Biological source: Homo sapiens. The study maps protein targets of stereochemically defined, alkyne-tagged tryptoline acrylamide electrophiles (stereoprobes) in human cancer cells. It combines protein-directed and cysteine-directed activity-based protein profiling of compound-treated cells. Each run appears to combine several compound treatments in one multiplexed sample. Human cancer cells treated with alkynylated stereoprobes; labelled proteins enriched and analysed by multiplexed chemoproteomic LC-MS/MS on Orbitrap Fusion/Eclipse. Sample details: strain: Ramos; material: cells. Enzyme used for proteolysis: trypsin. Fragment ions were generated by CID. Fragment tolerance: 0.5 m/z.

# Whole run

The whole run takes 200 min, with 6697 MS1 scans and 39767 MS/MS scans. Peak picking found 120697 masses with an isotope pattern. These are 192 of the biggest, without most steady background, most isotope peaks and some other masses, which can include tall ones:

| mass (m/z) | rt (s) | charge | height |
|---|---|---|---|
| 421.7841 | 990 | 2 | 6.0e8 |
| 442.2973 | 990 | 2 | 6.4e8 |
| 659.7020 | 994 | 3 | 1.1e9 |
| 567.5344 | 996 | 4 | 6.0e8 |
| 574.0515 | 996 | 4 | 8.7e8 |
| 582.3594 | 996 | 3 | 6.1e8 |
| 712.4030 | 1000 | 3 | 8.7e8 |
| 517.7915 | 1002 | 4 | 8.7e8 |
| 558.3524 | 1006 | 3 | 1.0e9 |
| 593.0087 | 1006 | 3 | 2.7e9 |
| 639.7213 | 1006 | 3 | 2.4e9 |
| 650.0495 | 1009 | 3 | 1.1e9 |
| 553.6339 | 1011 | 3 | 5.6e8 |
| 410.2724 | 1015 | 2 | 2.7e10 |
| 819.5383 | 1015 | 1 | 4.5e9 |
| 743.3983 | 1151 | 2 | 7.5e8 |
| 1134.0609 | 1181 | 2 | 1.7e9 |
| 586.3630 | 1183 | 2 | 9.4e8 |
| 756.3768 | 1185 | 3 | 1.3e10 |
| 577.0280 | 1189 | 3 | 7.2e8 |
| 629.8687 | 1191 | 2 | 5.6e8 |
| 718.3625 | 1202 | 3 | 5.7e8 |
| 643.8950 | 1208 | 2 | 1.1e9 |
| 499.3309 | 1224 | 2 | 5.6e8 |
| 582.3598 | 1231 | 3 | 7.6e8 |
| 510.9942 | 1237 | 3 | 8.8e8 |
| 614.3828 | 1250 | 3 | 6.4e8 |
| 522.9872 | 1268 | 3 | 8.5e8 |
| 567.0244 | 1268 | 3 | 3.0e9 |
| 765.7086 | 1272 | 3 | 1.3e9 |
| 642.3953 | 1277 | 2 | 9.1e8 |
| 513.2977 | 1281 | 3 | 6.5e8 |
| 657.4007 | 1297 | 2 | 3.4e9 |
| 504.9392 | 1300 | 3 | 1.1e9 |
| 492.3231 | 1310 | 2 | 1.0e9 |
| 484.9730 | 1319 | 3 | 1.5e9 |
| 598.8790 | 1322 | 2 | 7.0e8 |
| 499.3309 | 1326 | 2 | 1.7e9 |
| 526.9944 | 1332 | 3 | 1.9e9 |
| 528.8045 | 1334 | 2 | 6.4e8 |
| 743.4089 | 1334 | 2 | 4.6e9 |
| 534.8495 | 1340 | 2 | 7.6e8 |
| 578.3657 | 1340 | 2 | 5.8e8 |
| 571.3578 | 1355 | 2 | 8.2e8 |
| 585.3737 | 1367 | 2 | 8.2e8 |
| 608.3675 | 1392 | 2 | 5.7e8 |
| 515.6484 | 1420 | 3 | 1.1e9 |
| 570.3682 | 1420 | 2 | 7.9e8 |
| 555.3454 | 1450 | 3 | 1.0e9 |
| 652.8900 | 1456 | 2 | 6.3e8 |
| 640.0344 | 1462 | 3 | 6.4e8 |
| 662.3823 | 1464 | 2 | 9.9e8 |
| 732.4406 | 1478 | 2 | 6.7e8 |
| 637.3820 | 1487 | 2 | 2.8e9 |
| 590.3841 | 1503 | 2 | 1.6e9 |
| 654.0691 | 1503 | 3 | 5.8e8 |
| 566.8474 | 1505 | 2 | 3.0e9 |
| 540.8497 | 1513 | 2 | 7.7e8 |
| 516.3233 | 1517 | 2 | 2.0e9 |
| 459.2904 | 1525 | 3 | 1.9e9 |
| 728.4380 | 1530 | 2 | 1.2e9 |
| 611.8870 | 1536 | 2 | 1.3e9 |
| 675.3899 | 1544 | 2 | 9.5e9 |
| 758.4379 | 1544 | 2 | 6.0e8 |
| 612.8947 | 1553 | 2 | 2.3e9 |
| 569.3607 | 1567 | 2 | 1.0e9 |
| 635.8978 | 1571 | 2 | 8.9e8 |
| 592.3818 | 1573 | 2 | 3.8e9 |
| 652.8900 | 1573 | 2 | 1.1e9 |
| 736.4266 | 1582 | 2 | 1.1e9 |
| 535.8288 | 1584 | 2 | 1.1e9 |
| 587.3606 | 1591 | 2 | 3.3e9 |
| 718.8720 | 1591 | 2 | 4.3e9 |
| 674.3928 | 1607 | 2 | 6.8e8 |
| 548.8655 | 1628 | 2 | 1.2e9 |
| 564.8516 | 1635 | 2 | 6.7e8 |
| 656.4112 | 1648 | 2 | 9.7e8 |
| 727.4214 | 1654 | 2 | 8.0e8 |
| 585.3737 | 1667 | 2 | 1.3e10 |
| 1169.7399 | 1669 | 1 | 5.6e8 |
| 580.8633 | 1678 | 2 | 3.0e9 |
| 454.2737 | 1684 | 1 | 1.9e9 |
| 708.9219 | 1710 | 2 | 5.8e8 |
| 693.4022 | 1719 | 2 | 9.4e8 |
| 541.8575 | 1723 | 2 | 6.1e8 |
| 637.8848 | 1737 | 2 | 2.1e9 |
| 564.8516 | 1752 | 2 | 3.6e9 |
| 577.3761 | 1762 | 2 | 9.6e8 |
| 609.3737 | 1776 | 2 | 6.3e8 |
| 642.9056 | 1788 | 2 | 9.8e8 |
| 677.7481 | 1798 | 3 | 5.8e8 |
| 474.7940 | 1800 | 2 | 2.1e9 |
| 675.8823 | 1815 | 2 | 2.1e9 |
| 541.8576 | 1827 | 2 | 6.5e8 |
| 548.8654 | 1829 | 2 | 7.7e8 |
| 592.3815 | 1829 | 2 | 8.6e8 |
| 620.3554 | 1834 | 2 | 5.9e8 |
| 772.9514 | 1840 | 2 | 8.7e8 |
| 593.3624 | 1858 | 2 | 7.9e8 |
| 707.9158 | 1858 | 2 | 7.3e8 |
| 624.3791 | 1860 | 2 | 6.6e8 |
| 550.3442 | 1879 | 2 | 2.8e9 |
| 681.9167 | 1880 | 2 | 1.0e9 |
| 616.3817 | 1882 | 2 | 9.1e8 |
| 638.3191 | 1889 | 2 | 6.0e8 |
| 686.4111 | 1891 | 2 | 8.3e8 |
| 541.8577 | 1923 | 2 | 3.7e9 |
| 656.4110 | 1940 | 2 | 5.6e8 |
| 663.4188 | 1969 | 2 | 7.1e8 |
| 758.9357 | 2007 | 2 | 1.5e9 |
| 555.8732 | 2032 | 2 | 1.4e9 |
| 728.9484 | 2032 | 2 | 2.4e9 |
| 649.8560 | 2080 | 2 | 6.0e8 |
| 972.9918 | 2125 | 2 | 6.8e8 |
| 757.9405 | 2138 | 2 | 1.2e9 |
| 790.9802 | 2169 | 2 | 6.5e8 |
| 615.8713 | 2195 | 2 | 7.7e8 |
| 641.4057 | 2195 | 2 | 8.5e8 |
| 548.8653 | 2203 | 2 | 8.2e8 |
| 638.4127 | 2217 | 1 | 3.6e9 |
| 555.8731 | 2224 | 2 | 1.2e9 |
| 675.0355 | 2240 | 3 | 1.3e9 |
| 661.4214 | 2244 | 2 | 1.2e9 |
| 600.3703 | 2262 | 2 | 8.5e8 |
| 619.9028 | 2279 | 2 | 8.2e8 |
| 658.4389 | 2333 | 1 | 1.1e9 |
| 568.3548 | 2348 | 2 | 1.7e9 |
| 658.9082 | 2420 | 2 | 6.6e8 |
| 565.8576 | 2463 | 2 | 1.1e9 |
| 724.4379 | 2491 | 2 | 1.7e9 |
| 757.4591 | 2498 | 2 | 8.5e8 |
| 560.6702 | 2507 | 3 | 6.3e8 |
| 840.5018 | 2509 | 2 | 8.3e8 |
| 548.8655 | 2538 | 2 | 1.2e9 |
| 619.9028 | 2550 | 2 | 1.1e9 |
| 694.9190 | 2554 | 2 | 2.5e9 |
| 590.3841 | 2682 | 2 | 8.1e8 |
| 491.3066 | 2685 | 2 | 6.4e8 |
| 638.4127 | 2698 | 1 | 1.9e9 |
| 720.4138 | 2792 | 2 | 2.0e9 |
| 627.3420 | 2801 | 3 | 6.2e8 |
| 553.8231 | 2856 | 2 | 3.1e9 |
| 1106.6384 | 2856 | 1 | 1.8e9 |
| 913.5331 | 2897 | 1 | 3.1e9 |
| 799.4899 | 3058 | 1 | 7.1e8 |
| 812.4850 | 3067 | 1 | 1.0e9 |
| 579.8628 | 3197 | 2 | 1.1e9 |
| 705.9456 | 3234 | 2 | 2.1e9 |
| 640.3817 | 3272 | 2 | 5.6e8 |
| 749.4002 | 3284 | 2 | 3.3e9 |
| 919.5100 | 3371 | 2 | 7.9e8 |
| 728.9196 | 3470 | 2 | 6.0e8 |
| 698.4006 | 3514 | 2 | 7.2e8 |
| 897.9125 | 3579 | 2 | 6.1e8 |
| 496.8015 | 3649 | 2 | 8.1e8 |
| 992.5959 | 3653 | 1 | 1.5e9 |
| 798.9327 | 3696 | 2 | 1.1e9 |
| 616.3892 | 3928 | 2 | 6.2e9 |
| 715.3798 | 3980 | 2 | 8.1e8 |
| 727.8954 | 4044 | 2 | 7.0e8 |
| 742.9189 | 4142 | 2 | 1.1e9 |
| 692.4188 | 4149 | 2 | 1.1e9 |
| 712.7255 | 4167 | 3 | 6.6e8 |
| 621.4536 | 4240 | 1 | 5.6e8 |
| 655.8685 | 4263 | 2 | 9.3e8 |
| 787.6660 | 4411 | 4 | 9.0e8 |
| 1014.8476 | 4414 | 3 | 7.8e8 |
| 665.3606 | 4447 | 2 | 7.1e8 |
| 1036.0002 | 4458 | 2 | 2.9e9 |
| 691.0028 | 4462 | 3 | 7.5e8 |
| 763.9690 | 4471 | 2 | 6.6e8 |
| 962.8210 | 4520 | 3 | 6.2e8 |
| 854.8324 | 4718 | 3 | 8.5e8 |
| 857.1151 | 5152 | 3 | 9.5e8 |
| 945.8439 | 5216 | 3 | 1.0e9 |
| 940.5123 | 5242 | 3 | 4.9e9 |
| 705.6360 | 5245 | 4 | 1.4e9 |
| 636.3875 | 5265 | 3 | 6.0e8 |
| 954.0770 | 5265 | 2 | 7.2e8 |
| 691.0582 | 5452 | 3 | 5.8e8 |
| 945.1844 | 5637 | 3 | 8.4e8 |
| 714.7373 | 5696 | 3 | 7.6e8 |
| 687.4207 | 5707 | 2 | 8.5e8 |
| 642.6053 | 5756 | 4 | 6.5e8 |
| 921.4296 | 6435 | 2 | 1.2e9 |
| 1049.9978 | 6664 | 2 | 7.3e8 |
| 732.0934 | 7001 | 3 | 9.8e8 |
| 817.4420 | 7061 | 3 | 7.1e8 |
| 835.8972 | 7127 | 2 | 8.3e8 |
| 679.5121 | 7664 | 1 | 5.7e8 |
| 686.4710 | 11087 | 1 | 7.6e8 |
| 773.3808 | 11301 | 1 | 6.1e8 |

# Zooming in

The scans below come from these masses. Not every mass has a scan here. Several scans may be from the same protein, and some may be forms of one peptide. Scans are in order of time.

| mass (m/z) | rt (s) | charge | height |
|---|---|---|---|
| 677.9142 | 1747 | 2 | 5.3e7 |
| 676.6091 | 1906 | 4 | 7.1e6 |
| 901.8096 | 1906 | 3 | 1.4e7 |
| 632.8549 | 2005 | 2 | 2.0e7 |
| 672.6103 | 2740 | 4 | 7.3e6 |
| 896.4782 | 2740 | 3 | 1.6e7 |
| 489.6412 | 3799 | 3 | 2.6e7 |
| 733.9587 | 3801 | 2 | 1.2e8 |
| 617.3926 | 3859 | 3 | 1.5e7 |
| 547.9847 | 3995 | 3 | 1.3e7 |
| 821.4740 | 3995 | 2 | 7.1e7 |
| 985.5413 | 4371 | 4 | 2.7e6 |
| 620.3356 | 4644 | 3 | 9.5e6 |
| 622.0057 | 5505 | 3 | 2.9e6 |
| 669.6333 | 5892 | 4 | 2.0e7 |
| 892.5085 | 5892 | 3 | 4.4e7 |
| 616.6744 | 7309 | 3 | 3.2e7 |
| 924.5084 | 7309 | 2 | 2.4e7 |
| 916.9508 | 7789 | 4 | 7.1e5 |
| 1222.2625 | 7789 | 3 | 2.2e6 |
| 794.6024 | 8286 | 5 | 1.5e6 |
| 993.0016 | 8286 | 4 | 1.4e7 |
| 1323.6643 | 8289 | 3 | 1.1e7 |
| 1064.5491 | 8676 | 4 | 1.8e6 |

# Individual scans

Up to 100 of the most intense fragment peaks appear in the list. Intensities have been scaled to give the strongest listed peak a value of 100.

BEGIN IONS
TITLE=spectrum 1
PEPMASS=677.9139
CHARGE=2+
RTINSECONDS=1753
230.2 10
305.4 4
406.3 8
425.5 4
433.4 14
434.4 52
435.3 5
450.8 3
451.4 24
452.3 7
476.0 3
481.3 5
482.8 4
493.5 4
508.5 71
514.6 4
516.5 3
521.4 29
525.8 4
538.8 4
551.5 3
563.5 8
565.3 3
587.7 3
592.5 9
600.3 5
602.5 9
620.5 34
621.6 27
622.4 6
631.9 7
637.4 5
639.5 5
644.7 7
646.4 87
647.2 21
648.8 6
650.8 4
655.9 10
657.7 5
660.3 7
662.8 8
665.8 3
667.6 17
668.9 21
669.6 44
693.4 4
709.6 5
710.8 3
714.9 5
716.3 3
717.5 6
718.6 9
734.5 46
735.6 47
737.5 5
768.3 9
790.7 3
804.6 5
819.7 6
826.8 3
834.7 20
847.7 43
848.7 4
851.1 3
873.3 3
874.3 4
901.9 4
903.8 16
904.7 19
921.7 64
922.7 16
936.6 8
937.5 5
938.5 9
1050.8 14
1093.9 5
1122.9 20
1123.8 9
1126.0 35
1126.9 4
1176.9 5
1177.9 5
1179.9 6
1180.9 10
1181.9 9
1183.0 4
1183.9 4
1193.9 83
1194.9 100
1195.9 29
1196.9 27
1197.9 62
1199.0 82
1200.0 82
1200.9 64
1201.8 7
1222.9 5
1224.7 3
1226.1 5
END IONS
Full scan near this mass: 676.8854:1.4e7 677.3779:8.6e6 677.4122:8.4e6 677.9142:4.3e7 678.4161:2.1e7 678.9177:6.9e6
Interpreted peaks: y1 +K[+304.2071] 451.4, y2 +G 508.5, y3 +L 621.6, y4 +N 735.6, y5 +V 834.7, y6 +S 921.7, b1 +[+304.2071]-E 434.4, b2 +S 521.4, b3 +V 620.5, b4 +N 734.5, b5 +L 847.7, y1-H2O 433.4, y4-NH3 718.6, b3-H2O 602.5, b4-NH3 717.5, a1 406.3, a2 493.5, a3 592.5, b6 or y6-NH3 904.7, p-H2O^2 668.9, b1 13C 435.3, y1 13C 452.3, y3 13C 622.4, b5 13C 848.7, y6 13C 922.7
Suggested sequence: [+304.2071]-ESVNLGK[+304.2071]
Estimated confidence: near certain
Protein: Proliferation marker protein Ki-67 (MKI67, P46013)

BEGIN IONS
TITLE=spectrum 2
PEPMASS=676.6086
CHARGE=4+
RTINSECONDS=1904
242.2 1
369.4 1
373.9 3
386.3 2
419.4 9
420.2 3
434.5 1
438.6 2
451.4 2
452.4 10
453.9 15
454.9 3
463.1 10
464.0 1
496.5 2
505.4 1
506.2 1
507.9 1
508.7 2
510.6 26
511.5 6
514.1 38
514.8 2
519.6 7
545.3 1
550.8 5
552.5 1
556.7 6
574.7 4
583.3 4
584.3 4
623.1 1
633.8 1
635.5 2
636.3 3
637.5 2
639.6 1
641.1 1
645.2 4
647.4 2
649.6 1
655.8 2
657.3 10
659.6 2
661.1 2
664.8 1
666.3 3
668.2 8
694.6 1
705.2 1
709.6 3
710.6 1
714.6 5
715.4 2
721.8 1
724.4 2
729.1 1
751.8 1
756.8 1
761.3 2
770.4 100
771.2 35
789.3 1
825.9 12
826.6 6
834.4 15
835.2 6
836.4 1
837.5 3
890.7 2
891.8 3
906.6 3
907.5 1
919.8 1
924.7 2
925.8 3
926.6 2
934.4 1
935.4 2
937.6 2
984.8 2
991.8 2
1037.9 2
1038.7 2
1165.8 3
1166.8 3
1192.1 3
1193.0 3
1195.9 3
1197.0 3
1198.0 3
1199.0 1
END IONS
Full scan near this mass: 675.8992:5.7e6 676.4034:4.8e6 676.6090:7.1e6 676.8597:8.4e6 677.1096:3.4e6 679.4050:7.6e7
Interpreted peaks: y1 +K[+304.2071] 451.4, y9^2 657.3, y11^2 +PE 770.4, y11^3 514.1, y12^2 +Q 834.4, b1 +[+304.2071]-M[+15.9949] 452.4, b4 +PC[+57.0215]Q 837.5, b4^2 419.4, b5^2 +S 463.1
Suggested sequence: [+304.2071]-M[+15.9949]PC[+57.0215]QSLQPEPINTPTHTK[+304.2071]
Estimated confidence: near certain
Protein: Proliferation marker protein Ki-67 (MKI67, P46013)

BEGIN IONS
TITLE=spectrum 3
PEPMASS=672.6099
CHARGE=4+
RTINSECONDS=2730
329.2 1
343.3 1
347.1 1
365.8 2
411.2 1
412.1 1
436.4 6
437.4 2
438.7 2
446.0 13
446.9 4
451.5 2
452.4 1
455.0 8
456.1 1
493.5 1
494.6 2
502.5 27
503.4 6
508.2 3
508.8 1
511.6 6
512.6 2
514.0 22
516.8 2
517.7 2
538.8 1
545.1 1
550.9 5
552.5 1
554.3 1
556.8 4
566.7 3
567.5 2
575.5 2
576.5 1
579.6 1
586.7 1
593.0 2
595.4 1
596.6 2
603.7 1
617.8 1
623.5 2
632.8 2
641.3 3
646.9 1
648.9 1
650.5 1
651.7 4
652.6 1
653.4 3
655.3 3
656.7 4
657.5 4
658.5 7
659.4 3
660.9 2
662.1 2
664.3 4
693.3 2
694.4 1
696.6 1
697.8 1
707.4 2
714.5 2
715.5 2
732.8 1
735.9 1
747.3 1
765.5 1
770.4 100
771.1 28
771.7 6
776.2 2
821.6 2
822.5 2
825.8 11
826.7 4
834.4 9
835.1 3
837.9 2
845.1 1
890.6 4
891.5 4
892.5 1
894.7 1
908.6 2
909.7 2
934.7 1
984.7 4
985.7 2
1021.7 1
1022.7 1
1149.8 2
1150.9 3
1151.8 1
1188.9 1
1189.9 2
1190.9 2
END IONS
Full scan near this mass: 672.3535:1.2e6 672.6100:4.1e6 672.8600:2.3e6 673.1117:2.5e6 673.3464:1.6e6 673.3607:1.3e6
Against scan 2, the neutral mass is about 15.99 Da lighter. Shared peaks include scan 2's y1, y11^2, y11^3 and y12^2. Shifted by that mass, divided by the ion's charge: that scan's b1 to 436.4, b4 to 821.6, b5^2 to 455.0.
Interpreted peaks: y1 +K[+304.2071] 451.5, y11^2 770.4, y11^3 514.0, y12^2 +Q 834.4, b1 +[+304.2071]-M 436.4, b4 +PC[+57.0215]Q 821.6, b5^2 +S 455.0, y12-NH3^2 825.8, b1 13C 437.4
Suggested sequence: [+304.2071]-MPC[+57.0215]QSLQPEPINTPTHTK[+304.2071]
Estimated confidence: near certain
Protein: Proliferation marker protein Ki-67 (MKI67, P46013)

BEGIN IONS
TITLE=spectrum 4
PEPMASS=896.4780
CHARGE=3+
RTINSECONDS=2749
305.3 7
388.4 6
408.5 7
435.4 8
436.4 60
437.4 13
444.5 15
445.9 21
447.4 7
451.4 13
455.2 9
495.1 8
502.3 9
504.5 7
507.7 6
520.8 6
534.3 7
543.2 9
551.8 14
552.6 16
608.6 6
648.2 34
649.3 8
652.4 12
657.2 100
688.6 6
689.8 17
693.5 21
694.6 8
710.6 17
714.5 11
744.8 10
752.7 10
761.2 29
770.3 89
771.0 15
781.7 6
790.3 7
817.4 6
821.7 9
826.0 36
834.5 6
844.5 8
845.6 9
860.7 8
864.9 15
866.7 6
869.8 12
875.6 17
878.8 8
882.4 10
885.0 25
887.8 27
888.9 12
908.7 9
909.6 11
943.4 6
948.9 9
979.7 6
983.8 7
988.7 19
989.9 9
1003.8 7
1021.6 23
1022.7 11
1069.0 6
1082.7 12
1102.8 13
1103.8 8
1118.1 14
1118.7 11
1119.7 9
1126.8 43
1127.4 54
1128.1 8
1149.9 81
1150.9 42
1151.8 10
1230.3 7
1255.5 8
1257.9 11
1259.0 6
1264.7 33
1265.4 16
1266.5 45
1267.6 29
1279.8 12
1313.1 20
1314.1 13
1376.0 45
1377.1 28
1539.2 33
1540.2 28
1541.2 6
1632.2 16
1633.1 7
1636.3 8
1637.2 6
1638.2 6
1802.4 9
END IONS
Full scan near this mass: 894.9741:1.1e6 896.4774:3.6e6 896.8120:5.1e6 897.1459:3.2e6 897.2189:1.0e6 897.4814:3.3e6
Same neutral mass as scan 3, in a different charge state and at about the same time. The peaks in common include that scan's b1, b4, b5^2, y1 and y11^2.
Interpreted peaks: y1 +K[+304.2071] 451.4, y2 +T 552.6, y3 +H 689.8, y5 +PT 887.8, y5^2 444.5, y6 +T 988.7, y6^2 495.1, y7 +N 1102.8, y8^2 +I 608.6, y9 +P 1313.1, y9^2 657.2, y11 +PE 1539.2, y11^2 770.3, y17^2 1126.8, b1 +[+304.2071]-M 436.4, b3 +PC[+57.0215] 693.5, b4 +Q 821.7, b5 +S 908.7, b5^2 455.2, b6 +L 1021.6, b7 +Q 1149.9, b9 +PE 1376.0, b9^2 688.6, b16^2 1069.0, y5-H2O 869.8, y9-H2O^2 648.2, y11-H2O^2 761.2, b6-H2O 1003.8, a1 408.5, b1 13C 437.4, b3 13C 694.6, y5 13C 888.9, b6 13C 1022.7, y7 13C 1103.8, b7 13C 1150.9, y9 13C 1314.1, b9 13C 1377.1, y11 13C 1540.2
Suggested sequence: [+304.2071]-MPC[+57.0215]QSLQPEPINTPTHTK[+304.2071]
Estimated confidence: near certain
Protein: Proliferation marker protein Ki-67 (MKI67, P46013)

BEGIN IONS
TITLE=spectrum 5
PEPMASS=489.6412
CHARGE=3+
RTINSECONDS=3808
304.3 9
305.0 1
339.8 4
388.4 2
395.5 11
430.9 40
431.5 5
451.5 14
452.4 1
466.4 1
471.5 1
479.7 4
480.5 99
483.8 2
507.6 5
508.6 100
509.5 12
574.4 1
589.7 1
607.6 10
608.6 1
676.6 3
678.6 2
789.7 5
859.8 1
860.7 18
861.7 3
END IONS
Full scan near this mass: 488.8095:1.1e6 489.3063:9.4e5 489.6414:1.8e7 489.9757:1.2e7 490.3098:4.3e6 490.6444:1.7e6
Interpreted peaks: y1 +K[+304.2071] 451.5, y2 +G 508.6, y3 +V 607.6, y3^2 304.3, y4 +A 678.6, y4^2 339.8, b3 +[+304.2071]-EEL 676.6, b4 +L 789.7, b4^2 395.5, b5 +A 860.7, b5^2 430.9, b6^2 +V 480.5, y1 13C 452.4, y2 13C 509.5, y3 13C 608.6, b5 13C 861.7
Suggested sequence: [+304.2071]-EELLAVGK[+304.2071]
Estimated confidence: near certain
Protein: Proliferation marker protein Ki-67 (MKI67, P46013)

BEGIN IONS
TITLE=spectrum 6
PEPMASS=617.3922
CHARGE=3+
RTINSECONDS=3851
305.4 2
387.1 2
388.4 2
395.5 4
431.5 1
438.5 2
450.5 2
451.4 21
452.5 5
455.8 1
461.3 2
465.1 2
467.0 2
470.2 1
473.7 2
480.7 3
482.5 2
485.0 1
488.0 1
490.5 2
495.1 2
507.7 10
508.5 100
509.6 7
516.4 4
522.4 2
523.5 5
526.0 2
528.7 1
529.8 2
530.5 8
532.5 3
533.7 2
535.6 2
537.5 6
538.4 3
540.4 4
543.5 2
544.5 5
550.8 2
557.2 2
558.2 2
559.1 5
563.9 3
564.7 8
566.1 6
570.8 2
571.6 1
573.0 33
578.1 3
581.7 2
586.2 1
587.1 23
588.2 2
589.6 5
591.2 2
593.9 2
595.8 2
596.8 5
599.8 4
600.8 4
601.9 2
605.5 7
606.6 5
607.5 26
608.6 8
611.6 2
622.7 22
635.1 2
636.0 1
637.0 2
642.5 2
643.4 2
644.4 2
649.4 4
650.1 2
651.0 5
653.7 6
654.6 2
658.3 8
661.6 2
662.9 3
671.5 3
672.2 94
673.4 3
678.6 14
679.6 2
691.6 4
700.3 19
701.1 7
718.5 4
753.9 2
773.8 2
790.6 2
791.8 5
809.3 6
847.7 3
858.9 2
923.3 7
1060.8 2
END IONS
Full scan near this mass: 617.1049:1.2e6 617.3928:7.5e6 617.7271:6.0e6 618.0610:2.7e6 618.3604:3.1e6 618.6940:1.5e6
Against scan 5, the neutral mass is about 383.25 Da heavier. Shared peaks include that scan's y1, y2, y3 and y4. Shifted by that mass, divided by the ion's charge: scan 5's b4^2 to 587.1 (b8^2 here), b5^2 to 622.7 (b9^2 here), b6^2 to 672.2 (b10^2 here).
Interpreted peaks: y1 +K[+304.2071] 451.4, y2 +G 508.5, y3 +V 607.5, y4 +A 678.6, y5 +L 791.8, y10^2 847.7, b8^2 587.1, b9^2 +A 622.7, b10^2 +V 672.2, b11^2 +G 700.3, y8-H2O^2 573.0, y1 13C 452.5, y2 13C 509.6, y3 13C 608.6, y4 13C 679.6
Suggested sequence: VGVK[+304.2071]EELLAVGK[+304.2071]
Estimated confidence: near certain
Protein: Proliferation marker protein Ki-67 (MKI67, P46013)

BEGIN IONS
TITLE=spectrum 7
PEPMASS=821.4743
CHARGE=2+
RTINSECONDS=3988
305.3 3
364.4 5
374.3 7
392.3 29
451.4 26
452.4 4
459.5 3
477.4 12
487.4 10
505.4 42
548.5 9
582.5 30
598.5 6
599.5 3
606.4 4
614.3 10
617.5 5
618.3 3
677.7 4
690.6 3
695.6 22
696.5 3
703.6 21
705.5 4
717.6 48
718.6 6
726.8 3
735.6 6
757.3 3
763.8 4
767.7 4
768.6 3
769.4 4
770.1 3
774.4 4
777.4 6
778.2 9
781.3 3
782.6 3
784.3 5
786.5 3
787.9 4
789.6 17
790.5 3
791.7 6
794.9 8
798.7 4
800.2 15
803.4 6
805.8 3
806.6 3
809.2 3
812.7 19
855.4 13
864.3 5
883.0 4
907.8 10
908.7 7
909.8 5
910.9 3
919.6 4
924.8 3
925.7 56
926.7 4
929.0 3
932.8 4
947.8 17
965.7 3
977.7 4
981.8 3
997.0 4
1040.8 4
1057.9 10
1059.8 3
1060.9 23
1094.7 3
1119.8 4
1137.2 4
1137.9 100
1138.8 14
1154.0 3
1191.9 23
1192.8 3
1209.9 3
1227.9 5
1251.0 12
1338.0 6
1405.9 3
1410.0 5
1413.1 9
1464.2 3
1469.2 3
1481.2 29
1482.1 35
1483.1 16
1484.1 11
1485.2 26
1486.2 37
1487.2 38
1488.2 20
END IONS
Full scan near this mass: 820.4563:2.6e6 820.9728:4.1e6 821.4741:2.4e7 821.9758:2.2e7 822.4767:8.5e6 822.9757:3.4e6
Interpreted peaks: y1 +K[+304.2071] 451.4, y2 +M 582.5, y3 +L 695.6, y5 +TE 925.7, y6 +D 1040.8, y7 +P 1137.9, y8 +L 1251.0, b1 +[+304.2071]-S 392.3, b2 +L 505.4, b4 +PD 717.6, b6 +TE 947.8, b7 +L 1060.9, b8 +M 1191.9, y3-H2O 677.7, y5-H2O 907.8, y7-H2O 1119.8, b2-H2O 487.4, a1 364.4, a2 477.4, p-H2O^2 812.7, y1 13C 452.4, y3 13C 696.5, b4 13C 718.6, y5 13C 926.7, y7 13C 1138.8, b8 13C 1192.8
Suggested sequence: [+304.2071]-SLPDTELMK[+304.2071]
Estimated confidence: near certain
Protein: Proliferation marker protein Ki-67 (MKI67, P46013)

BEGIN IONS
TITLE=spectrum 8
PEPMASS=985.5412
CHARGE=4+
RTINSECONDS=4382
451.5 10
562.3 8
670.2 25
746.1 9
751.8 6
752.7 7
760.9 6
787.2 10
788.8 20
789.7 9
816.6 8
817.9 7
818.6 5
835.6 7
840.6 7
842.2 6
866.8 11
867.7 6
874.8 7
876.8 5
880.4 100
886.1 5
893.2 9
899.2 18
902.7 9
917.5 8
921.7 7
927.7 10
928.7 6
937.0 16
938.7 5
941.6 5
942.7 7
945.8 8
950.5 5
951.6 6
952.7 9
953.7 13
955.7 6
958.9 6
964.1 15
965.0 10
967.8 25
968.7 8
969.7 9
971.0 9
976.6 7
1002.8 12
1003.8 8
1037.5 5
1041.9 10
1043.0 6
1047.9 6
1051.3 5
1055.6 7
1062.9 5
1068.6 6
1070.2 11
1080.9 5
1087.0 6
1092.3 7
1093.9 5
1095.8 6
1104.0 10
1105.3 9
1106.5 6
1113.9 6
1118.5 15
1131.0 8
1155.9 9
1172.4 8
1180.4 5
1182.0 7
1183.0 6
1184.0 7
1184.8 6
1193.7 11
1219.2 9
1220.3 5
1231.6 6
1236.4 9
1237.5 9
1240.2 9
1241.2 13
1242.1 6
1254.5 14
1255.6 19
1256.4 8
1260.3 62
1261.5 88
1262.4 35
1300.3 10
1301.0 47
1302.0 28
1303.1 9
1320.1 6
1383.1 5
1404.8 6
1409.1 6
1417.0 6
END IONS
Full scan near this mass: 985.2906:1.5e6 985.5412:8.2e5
Interpreted peaks: y7 816.6, y8 +E 945.8, y9 +G 1002.8, y12 +GLQ 1301.0, y21^2 1300.3, b7^2 670.2, b9^2 +YA 787.2, b12^2 +TEK[+304.2071] 1118.5, b15^2 +ESA 1261.5, b17^3 +DG 899.2, y8-H2O 927.7, y9 13C 1003.8, y12 13C 1302.0
Suggested sequence: [+304.2071]-K[+304.2071]SGLQTDYATEK[+304.2071]ESADGLQGETQLLVSR isolated at M+2
Estimated confidence: likely
Could also be: [+304.2071]-K[+304.2071]SGLQ[+0.9840]TDYATEK[+304.2071]ESADGLQGETQLLVSR isolated at M+1, long shot
Protein: Proliferation marker protein Ki-67 (MKI67, P46013)

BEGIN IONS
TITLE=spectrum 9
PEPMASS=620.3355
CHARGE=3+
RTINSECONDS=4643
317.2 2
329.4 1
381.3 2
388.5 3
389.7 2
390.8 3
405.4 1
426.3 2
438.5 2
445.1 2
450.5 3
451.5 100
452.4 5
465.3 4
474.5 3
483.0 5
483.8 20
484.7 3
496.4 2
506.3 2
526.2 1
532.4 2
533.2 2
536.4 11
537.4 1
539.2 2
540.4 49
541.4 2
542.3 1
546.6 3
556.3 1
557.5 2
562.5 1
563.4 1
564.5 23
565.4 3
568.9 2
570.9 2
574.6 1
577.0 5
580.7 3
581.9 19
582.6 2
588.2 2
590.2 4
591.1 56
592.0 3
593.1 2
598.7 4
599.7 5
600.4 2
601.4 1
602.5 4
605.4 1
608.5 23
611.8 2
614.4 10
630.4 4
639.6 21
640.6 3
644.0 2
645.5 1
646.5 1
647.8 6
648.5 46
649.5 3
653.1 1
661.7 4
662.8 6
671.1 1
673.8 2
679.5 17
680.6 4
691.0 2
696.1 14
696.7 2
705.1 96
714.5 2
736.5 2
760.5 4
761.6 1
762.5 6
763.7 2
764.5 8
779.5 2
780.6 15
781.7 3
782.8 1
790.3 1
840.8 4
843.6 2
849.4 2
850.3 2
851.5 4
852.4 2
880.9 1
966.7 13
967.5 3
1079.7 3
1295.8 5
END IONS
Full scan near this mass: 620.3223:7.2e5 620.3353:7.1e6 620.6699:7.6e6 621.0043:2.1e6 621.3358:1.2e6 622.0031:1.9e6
Interpreted peaks: y1 +K[+304.2071] 451.5, y2 +L 564.5, y3 +D 679.5, y4 +T 780.6, b1 +[+304.2071]-C[+57.0215] 465.3, b2 +A 536.4, b4 +PM 764.5, b5 +S 851.5, b6 +D 966.7, b6^2 483.8, b7 +L 1079.7, b7^2 540.4, b8^2 +T 591.1, b9 +D 1295.8, b9^2 648.5, b10^2 +L 705.1, y2-H2O 546.6, y4-H2O 762.5, b8-H2O^2 581.9, b9-H2O^2 639.6, b10-H2O^2 696.1, y1 13C 452.4, b2 13C 537.4, y2 13C 565.4, y3 13C 680.6, y4 13C 781.7, b5 13C 852.4, b6 13C 967.5
Suggested sequence: [+304.2071]-C[+57.0215]APMSDLTDLK[+304.2071]
Estimated confidence: near certain
Protein: Proliferation marker protein Ki-67 (MKI67, P46013)

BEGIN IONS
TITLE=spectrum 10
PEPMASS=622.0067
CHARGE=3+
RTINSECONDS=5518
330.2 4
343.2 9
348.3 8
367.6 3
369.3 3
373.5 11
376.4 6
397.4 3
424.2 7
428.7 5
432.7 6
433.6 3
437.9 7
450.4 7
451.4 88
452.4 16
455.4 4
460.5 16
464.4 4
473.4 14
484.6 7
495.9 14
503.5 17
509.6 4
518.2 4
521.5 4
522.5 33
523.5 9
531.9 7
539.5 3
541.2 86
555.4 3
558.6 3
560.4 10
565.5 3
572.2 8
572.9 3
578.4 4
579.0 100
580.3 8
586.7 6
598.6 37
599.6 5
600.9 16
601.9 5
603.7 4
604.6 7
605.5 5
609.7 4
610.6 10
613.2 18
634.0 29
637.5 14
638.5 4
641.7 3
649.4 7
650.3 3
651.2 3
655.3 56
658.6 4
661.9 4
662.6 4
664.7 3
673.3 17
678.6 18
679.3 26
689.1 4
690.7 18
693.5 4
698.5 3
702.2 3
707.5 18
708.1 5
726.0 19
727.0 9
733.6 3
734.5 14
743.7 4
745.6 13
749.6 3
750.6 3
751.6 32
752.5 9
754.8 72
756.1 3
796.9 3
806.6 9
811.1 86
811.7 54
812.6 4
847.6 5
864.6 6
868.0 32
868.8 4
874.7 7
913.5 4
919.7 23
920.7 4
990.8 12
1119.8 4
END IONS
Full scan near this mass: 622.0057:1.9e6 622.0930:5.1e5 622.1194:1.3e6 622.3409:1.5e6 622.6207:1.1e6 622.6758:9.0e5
Interpreted peaks: y1 +K[+304.2071] 451.4, y2 +F 598.6, y3 +M[+15.9949] 745.6, y3^2 373.5, y4 +E 874.7, y5^2 +A 473.4, b3 +[+304.2071]-EDL 662.6, b4 +S 749.6, b5 +G 806.6, b6 +I 919.7, b6^2 460.5, b7 +A 990.8, b7^2 495.9, b8 +E 1119.8, b8^2 560.4, b9^2 +M[+15.9949] 634.0, y1 13C 452.4, y2 13C 599.6, b6 13C 920.7
Suggested sequence: [+304.2071]-EDLSGIAEM[+15.9949]FK[+304.2071]
Estimated confidence: near certain
Protein: Proliferation marker protein Ki-67 (MKI67, P46013)

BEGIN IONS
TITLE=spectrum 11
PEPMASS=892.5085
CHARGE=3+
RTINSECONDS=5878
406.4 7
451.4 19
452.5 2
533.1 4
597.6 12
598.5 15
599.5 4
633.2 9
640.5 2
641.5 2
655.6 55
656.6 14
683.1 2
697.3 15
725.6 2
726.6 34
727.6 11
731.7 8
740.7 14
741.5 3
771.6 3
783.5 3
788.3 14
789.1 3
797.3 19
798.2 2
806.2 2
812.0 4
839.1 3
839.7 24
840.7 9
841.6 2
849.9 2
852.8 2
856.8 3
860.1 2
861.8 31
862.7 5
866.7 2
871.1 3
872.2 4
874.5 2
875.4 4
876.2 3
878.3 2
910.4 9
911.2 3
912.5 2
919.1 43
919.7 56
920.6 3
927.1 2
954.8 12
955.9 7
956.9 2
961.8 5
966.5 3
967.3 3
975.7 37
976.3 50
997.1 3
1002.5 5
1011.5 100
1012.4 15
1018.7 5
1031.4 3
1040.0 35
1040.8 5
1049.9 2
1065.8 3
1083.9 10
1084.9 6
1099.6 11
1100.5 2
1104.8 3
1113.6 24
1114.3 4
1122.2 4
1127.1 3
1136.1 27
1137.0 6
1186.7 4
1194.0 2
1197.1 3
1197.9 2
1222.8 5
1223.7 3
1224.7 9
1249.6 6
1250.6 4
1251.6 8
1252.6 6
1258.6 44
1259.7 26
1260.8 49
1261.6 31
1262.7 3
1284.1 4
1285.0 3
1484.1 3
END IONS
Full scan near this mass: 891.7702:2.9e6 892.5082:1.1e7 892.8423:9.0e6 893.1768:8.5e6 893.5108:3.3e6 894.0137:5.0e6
Interpreted peaks: y1 +K[+304.2071] 451.4, y2 +F 598.5, y3 +G 655.6, y4 +A 726.6, y5 +L 839.7, y6 +D 954.8, y7 +E 1083.9, y13^2 871.1, b1 +[+304.2071]-T 406.4, b5 1194.0, b5^2 597.6, b6^2 +A 633.2, b7^2 +Q 697.3, b8^2 +S 740.7, b9^2 +L 797.3, b10^2 +E 861.8, b11^2 +D 919.1, b12^2 +L 975.7, b13^2 +A 1011.5, b14^2 +G 1040.0, y7-H2O 1065.8, b9-H2O^2 788.3, b11-H2O^2 910.4, y1 13C 452.5, y2 13C 599.5, y3 13C 656.6, y4 13C 727.6, y5 13C 840.7, y6 13C 955.9, y7 13C 1084.9
Suggested sequence: [+304.2071]-TPK[+304.2071]EEAQSLEDLAGFK[+304.2071]
Estimated confidence: near certain
Protein: Proliferation marker protein Ki-67 (MKI67, P46013)

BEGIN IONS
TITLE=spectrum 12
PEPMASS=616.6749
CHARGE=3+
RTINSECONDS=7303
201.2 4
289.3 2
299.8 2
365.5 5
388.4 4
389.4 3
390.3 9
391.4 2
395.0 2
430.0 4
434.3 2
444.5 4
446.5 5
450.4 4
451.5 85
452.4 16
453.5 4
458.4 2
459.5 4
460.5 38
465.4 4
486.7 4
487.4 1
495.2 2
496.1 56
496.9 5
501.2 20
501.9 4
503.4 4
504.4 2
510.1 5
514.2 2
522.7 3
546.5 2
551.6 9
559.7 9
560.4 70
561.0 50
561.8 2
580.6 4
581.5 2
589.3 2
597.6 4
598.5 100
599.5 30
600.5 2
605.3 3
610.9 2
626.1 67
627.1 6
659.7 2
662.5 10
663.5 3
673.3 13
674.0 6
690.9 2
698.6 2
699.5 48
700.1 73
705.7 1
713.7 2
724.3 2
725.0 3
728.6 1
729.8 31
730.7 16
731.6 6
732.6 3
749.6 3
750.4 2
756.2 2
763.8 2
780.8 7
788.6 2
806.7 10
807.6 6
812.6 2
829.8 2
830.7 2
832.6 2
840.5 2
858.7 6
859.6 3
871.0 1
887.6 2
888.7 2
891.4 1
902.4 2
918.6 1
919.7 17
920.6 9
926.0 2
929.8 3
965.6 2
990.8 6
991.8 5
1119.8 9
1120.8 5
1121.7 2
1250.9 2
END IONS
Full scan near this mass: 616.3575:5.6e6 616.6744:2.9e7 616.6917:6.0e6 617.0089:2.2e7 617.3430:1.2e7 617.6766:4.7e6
Against scan 10, the neutral mass is about 16.00 Da lighter. Shared peaks include scan 10's b6, b6^2, b7, b7^2, b8, b8^2, y1 and y2. Shifted by that mass, divided by the ion's charge: that scan's b9^2 to 626.1, y4 to 858.7, y5^2 to 465.4.
Interpreted peaks: y1 +K[+304.2071] 451.5, y2 +F 598.5, y4 +EM 858.7, y5 +A 929.8, y5^2 465.4, b3 +[+304.2071]-EDL 662.5, b4 +S 749.6, b5 +G 806.7, b6 +I 919.7, b6^2 460.5, b7 +A 990.8, b7^2 496.1, b8 +E 1119.8, b8^2 560.4, b9^2 +M 626.1, b10^2 +F 699.5, b8-H2O^2 551.6, y1 13C 452.4, y2 13C 599.5, b3 13C 663.5, b4 13C 750.4, b5 13C 807.6, y4 13C 859.6, b6 13C 920.6, b7 13C 991.8, b8 13C 1120.8
Suggested sequence: [+304.2071]-EDLSGIAEMFK[+304.2071]
Estimated confidence: near certain
Protein: Proliferation marker protein Ki-67 (MKI67, P46013)

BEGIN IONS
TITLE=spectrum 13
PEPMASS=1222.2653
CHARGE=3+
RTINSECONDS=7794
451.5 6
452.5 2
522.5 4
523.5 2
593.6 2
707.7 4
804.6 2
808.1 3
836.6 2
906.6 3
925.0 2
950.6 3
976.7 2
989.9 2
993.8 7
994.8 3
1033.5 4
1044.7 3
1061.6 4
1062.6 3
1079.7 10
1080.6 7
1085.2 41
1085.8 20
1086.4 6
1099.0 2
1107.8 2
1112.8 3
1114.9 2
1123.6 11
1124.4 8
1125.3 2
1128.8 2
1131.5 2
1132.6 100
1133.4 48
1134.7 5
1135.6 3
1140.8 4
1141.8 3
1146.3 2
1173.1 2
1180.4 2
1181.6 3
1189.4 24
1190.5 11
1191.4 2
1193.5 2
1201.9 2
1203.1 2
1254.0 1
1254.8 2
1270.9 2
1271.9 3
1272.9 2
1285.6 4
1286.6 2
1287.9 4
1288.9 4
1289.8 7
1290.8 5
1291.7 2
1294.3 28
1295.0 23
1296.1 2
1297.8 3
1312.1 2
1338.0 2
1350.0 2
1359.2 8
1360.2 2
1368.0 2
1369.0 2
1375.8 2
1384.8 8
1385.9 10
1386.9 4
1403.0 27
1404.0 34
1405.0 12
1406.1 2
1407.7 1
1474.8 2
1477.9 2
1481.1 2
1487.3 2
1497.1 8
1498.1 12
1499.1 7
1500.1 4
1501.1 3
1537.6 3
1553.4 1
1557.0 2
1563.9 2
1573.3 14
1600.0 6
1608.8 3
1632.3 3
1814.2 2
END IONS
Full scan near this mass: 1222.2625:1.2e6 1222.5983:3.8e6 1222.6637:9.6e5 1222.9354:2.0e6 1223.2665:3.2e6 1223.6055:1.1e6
Interpreted peaks: y1 +K[+304.2071] 451.5, y2 +A 522.5, y3 +A 593.6, y4 +N 707.7, y6 +AQ 906.6, y7 +S 993.8, y8 +F 1140.8, y9 +F 1287.9, y13^2 808.1, y17^2 1033.5, b9 950.6, b10 +E 1079.7, b12 +PL 1289.8, b13 +L 1403.0, y9-NH3 1270.9, y10-H2O 1369.0, b10-H2O 1061.6, b13-H2O 1384.8, b13-NH3 1385.9, y1 13C 452.5, y2 13C 523.5, y7 13C 994.8, b10 13C 1080.6, y8 13C 1141.8, y9 13C 1288.9, b12 13C 1290.8
Suggested sequence: QFQGTDSGEEPLLPTSESFGGNVFFSAQNAAK[+304.2071]
Estimated confidence: near certain
Protein: Proliferation marker protein Ki-67 (MKI67, P46013)

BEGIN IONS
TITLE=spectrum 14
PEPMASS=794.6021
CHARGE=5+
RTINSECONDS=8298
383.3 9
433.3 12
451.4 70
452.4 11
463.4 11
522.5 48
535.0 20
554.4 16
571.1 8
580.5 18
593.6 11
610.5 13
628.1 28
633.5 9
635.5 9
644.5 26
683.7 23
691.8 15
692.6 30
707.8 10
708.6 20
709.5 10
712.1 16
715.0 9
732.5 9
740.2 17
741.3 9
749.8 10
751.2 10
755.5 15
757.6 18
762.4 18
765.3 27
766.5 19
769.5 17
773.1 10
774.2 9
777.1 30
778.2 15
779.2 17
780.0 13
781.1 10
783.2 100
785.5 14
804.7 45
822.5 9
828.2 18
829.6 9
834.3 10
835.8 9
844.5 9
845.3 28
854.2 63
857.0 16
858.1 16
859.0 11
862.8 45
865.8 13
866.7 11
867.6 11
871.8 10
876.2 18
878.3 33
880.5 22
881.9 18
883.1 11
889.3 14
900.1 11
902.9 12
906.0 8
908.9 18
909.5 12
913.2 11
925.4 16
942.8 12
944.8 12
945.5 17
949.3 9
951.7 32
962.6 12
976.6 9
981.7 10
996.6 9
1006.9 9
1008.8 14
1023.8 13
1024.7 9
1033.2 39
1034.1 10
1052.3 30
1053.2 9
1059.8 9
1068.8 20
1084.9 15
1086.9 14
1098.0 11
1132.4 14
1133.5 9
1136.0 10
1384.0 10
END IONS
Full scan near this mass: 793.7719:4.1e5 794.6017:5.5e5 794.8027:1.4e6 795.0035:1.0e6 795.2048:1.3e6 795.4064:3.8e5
Against scan 13, this peptide measures about 304.20 Da heavier. Recurring here: scan 13's y1, y2, y3 and y17^2.
Interpreted peaks: y1 +K[+304.2071] 451.4, y2 +A 522.5, y3 +A 593.6, y5 +QN 835.8, y17^2 1033.2, y19^2 +PT 1132.4, b1 +[+304.2071]-Q 433.3, b2 +F 580.5, b3 +Q 708.6, b6 +GTD 981.7, b10^2 692.6, b13^2 +PLL 854.2, b17-H2O^2 1052.3, y1 13C 452.4, b3 13C 709.5
Suggested sequence: [+304.2071]-QFQGTDSGEEPLLPTSESFGGNVFFSAQNAAK[+304.2071]
Estimated confidence: near certain
Protein: Proliferation marker protein Ki-67 (MKI67, P46013)

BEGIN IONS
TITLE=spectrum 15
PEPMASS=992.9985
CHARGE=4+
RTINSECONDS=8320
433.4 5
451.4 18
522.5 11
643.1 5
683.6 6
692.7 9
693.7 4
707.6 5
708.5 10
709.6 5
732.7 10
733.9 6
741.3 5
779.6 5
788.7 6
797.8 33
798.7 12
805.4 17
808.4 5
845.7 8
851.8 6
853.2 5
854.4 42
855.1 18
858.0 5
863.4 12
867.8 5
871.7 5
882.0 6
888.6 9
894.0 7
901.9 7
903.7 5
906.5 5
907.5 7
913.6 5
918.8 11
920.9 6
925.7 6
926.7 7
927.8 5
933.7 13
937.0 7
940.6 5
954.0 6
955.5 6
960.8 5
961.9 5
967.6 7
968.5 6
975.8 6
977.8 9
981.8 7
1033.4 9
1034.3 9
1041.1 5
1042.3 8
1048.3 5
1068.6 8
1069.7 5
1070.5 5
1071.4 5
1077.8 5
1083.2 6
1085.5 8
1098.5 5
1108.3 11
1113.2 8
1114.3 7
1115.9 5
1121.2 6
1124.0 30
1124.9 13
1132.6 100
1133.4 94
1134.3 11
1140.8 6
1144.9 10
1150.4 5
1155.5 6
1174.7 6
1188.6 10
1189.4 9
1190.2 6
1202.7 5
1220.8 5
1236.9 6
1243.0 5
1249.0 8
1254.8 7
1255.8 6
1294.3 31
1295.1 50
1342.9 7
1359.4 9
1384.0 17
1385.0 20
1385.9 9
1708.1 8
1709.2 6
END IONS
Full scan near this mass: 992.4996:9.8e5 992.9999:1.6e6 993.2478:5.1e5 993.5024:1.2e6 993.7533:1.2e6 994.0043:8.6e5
Same neutral mass as scan 14, at another charge and at about the same time. Recurring here: scan 14's b1, b3, b10^2, b13^2, y1, y2 and y17^2.
Interpreted peaks: y1 +K[+304.2071] 451.4, y2 +A 522.5, y4 +NA 707.6, y6 +AQ 906.5, y8 +FS 1140.8, y17^2 1033.4, y20^2 +LPT 1188.6, b1 +[+304.2071]-Q 433.4, b3 +FQ 708.5, b7 1068.6, b9 +GE 1254.8, b10 +E 1384.0, b10^2 692.7, b12^2 +PL 797.8, b13^2 +L 854.4, y6-H2O 888.6, y7-H2O 975.8, b3 13C 709.6, b7 13C 1069.7, b9 13C 1255.8
Suggested sequence: [+304.2071]-QFQGTDSGEEPLLPTSESFGGNVFFSAQNAAK[+304.2071]
Estimated confidence: very likely
Protein: Proliferation marker protein Ki-67 (MKI67, P46013)

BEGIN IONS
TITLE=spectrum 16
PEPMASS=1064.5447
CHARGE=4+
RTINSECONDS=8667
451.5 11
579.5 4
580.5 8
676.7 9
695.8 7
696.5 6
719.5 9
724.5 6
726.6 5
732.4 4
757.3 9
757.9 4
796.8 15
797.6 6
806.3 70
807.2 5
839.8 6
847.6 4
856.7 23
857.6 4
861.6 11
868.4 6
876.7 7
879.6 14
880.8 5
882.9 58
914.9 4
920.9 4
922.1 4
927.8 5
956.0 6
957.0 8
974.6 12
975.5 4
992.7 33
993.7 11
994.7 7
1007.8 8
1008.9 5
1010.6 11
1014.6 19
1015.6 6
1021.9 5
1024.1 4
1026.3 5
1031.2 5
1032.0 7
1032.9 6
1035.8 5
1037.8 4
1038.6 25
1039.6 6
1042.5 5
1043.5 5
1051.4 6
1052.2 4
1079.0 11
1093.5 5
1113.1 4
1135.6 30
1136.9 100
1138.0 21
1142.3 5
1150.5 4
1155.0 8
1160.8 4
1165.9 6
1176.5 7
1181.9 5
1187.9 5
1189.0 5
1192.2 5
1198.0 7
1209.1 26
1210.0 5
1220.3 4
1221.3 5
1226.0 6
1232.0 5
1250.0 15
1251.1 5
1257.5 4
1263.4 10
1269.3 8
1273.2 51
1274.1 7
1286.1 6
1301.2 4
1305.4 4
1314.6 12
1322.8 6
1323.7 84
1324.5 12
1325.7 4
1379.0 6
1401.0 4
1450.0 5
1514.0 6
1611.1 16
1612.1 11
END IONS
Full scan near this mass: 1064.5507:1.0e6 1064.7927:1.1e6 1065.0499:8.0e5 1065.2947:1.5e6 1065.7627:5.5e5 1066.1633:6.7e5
Interpreted peaks: y1 +K[+304.2071] 451.5, y2 +E 580.5, y4 +TD 796.8, y5 +M 927.8, y6 +S 1014.6, y11 1514.0, y12 +P 1611.1, y12^2 806.3, y13^2 +T 856.7, b14^2 1079.0, b15^2 +L 1135.6, b16^2 +F 1209.1, b17^2 +Q 1273.2, b18-H2O^2 1314.6, y4 13C 797.6, y6 13C 1015.6, y12 13C 1612.1
Suggested sequence: [+304.2071]-EEAQSLEDLAGFK[+304.2071]ELFQTPGPSEESMTDEK[+304.2071]
Estimated confidence: near certain
Protein: Proliferation marker protein Ki-67 (MKI67, P46013)

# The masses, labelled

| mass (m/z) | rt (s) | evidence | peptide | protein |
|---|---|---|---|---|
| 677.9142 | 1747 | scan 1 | [+304.2071]-ESVNLGK[+304.2071] | MKI67 |
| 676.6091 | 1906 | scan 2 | [+304.2071]-M[+15.9949]PC[+57.0215]QSLQPEPINTPTHTK[+304.2071] | MKI67 |
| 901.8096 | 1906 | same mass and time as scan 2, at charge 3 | [+304.2071]-M[+15.9949]PC[+57.0215]QSLQPEPINTPTHTK[+304.2071] | MKI67 |
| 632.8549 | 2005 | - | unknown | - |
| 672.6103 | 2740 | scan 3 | [+304.2071]-MPC[+57.0215]QSLQPEPINTPTHTK[+304.2071] | MKI67 |
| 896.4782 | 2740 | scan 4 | [+304.2071]-MPC[+57.0215]QSLQPEPINTPTHTK[+304.2071] | MKI67 |
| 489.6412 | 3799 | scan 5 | [+304.2071]-EELLAVGK[+304.2071] | MKI67 |
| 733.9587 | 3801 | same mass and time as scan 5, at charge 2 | [+304.2071]-EELLAVGK[+304.2071] | MKI67 |
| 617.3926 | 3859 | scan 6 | VGVK[+304.2071]EELLAVGK[+304.2071] | MKI67 |
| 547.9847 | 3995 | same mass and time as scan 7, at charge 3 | [+304.2071]-SLPDTELMK[+304.2071] | MKI67 |
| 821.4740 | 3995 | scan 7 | [+304.2071]-SLPDTELMK[+304.2071] | MKI67 |
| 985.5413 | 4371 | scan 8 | [+304.2071]-K[+304.2071]SGLQTDYATEK[+304.2071]ESADGLQGETQLLVSR isolated at M+2 (uncertain) | MKI67 |
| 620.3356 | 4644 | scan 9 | [+304.2071]-C[+57.0215]APMSDLTDLK[+304.2071] | MKI67 |
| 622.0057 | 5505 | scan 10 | [+304.2071]-EDLSGIAEM[+15.9949]FK[+304.2071] | MKI67 |
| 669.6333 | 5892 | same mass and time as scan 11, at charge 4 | [+304.2071]-TPK[+304.2071]EEAQSLEDLAGFK[+304.2071] | MKI67 |
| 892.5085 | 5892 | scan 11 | [+304.2071]-TPK[+304.2071]EEAQSLEDLAGFK[+304.2071] | MKI67 |
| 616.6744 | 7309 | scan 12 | [+304.2071]-EDLSGIAEMFK[+304.2071] | MKI67 |
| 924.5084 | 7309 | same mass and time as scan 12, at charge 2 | [+304.2071]-EDLSGIAEMFK[+304.2071] | MKI67 |
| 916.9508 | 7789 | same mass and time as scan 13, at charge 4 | QFQGTDSGEEPLLPTSESFGGNVFFSAQNAAK[+304.2071] | MKI67 |
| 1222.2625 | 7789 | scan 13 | QFQGTDSGEEPLLPTSESFGGNVFFSAQNAAK[+304.2071] | MKI67 |
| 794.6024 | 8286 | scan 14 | [+304.2071]-QFQGTDSGEEPLLPTSESFGGNVFFSAQNAAK[+304.2071] | MKI67 |
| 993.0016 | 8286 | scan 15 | [+304.2071]-QFQGTDSGEEPLLPTSESFGGNVFFSAQNAAK[+304.2071] | MKI67 |
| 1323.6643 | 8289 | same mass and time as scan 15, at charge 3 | [+304.2071]-QFQGTDSGEEPLLPTSESFGGNVFFSAQNAAK[+304.2071] | MKI67 |
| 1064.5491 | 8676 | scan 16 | [+304.2071]-EEAQSLEDLAGFK[+304.2071]ELFQTPGPSEESMTDEK[+304.2071] | MKI67 |

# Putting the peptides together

- Scans 1, 2, 3, 4, 5, 6, 7, 8, 9, 10, 11, 12, 13, 14, 15 and 16: 11 peptides of Proliferation marker protein Ki-67 (MKI67, P46013). These scans cover residues 263-290, 373-379, 750-760, 787-818, 958-977, 1005-1022, 1032-1043 and 1091-1123 of its 3256 residues.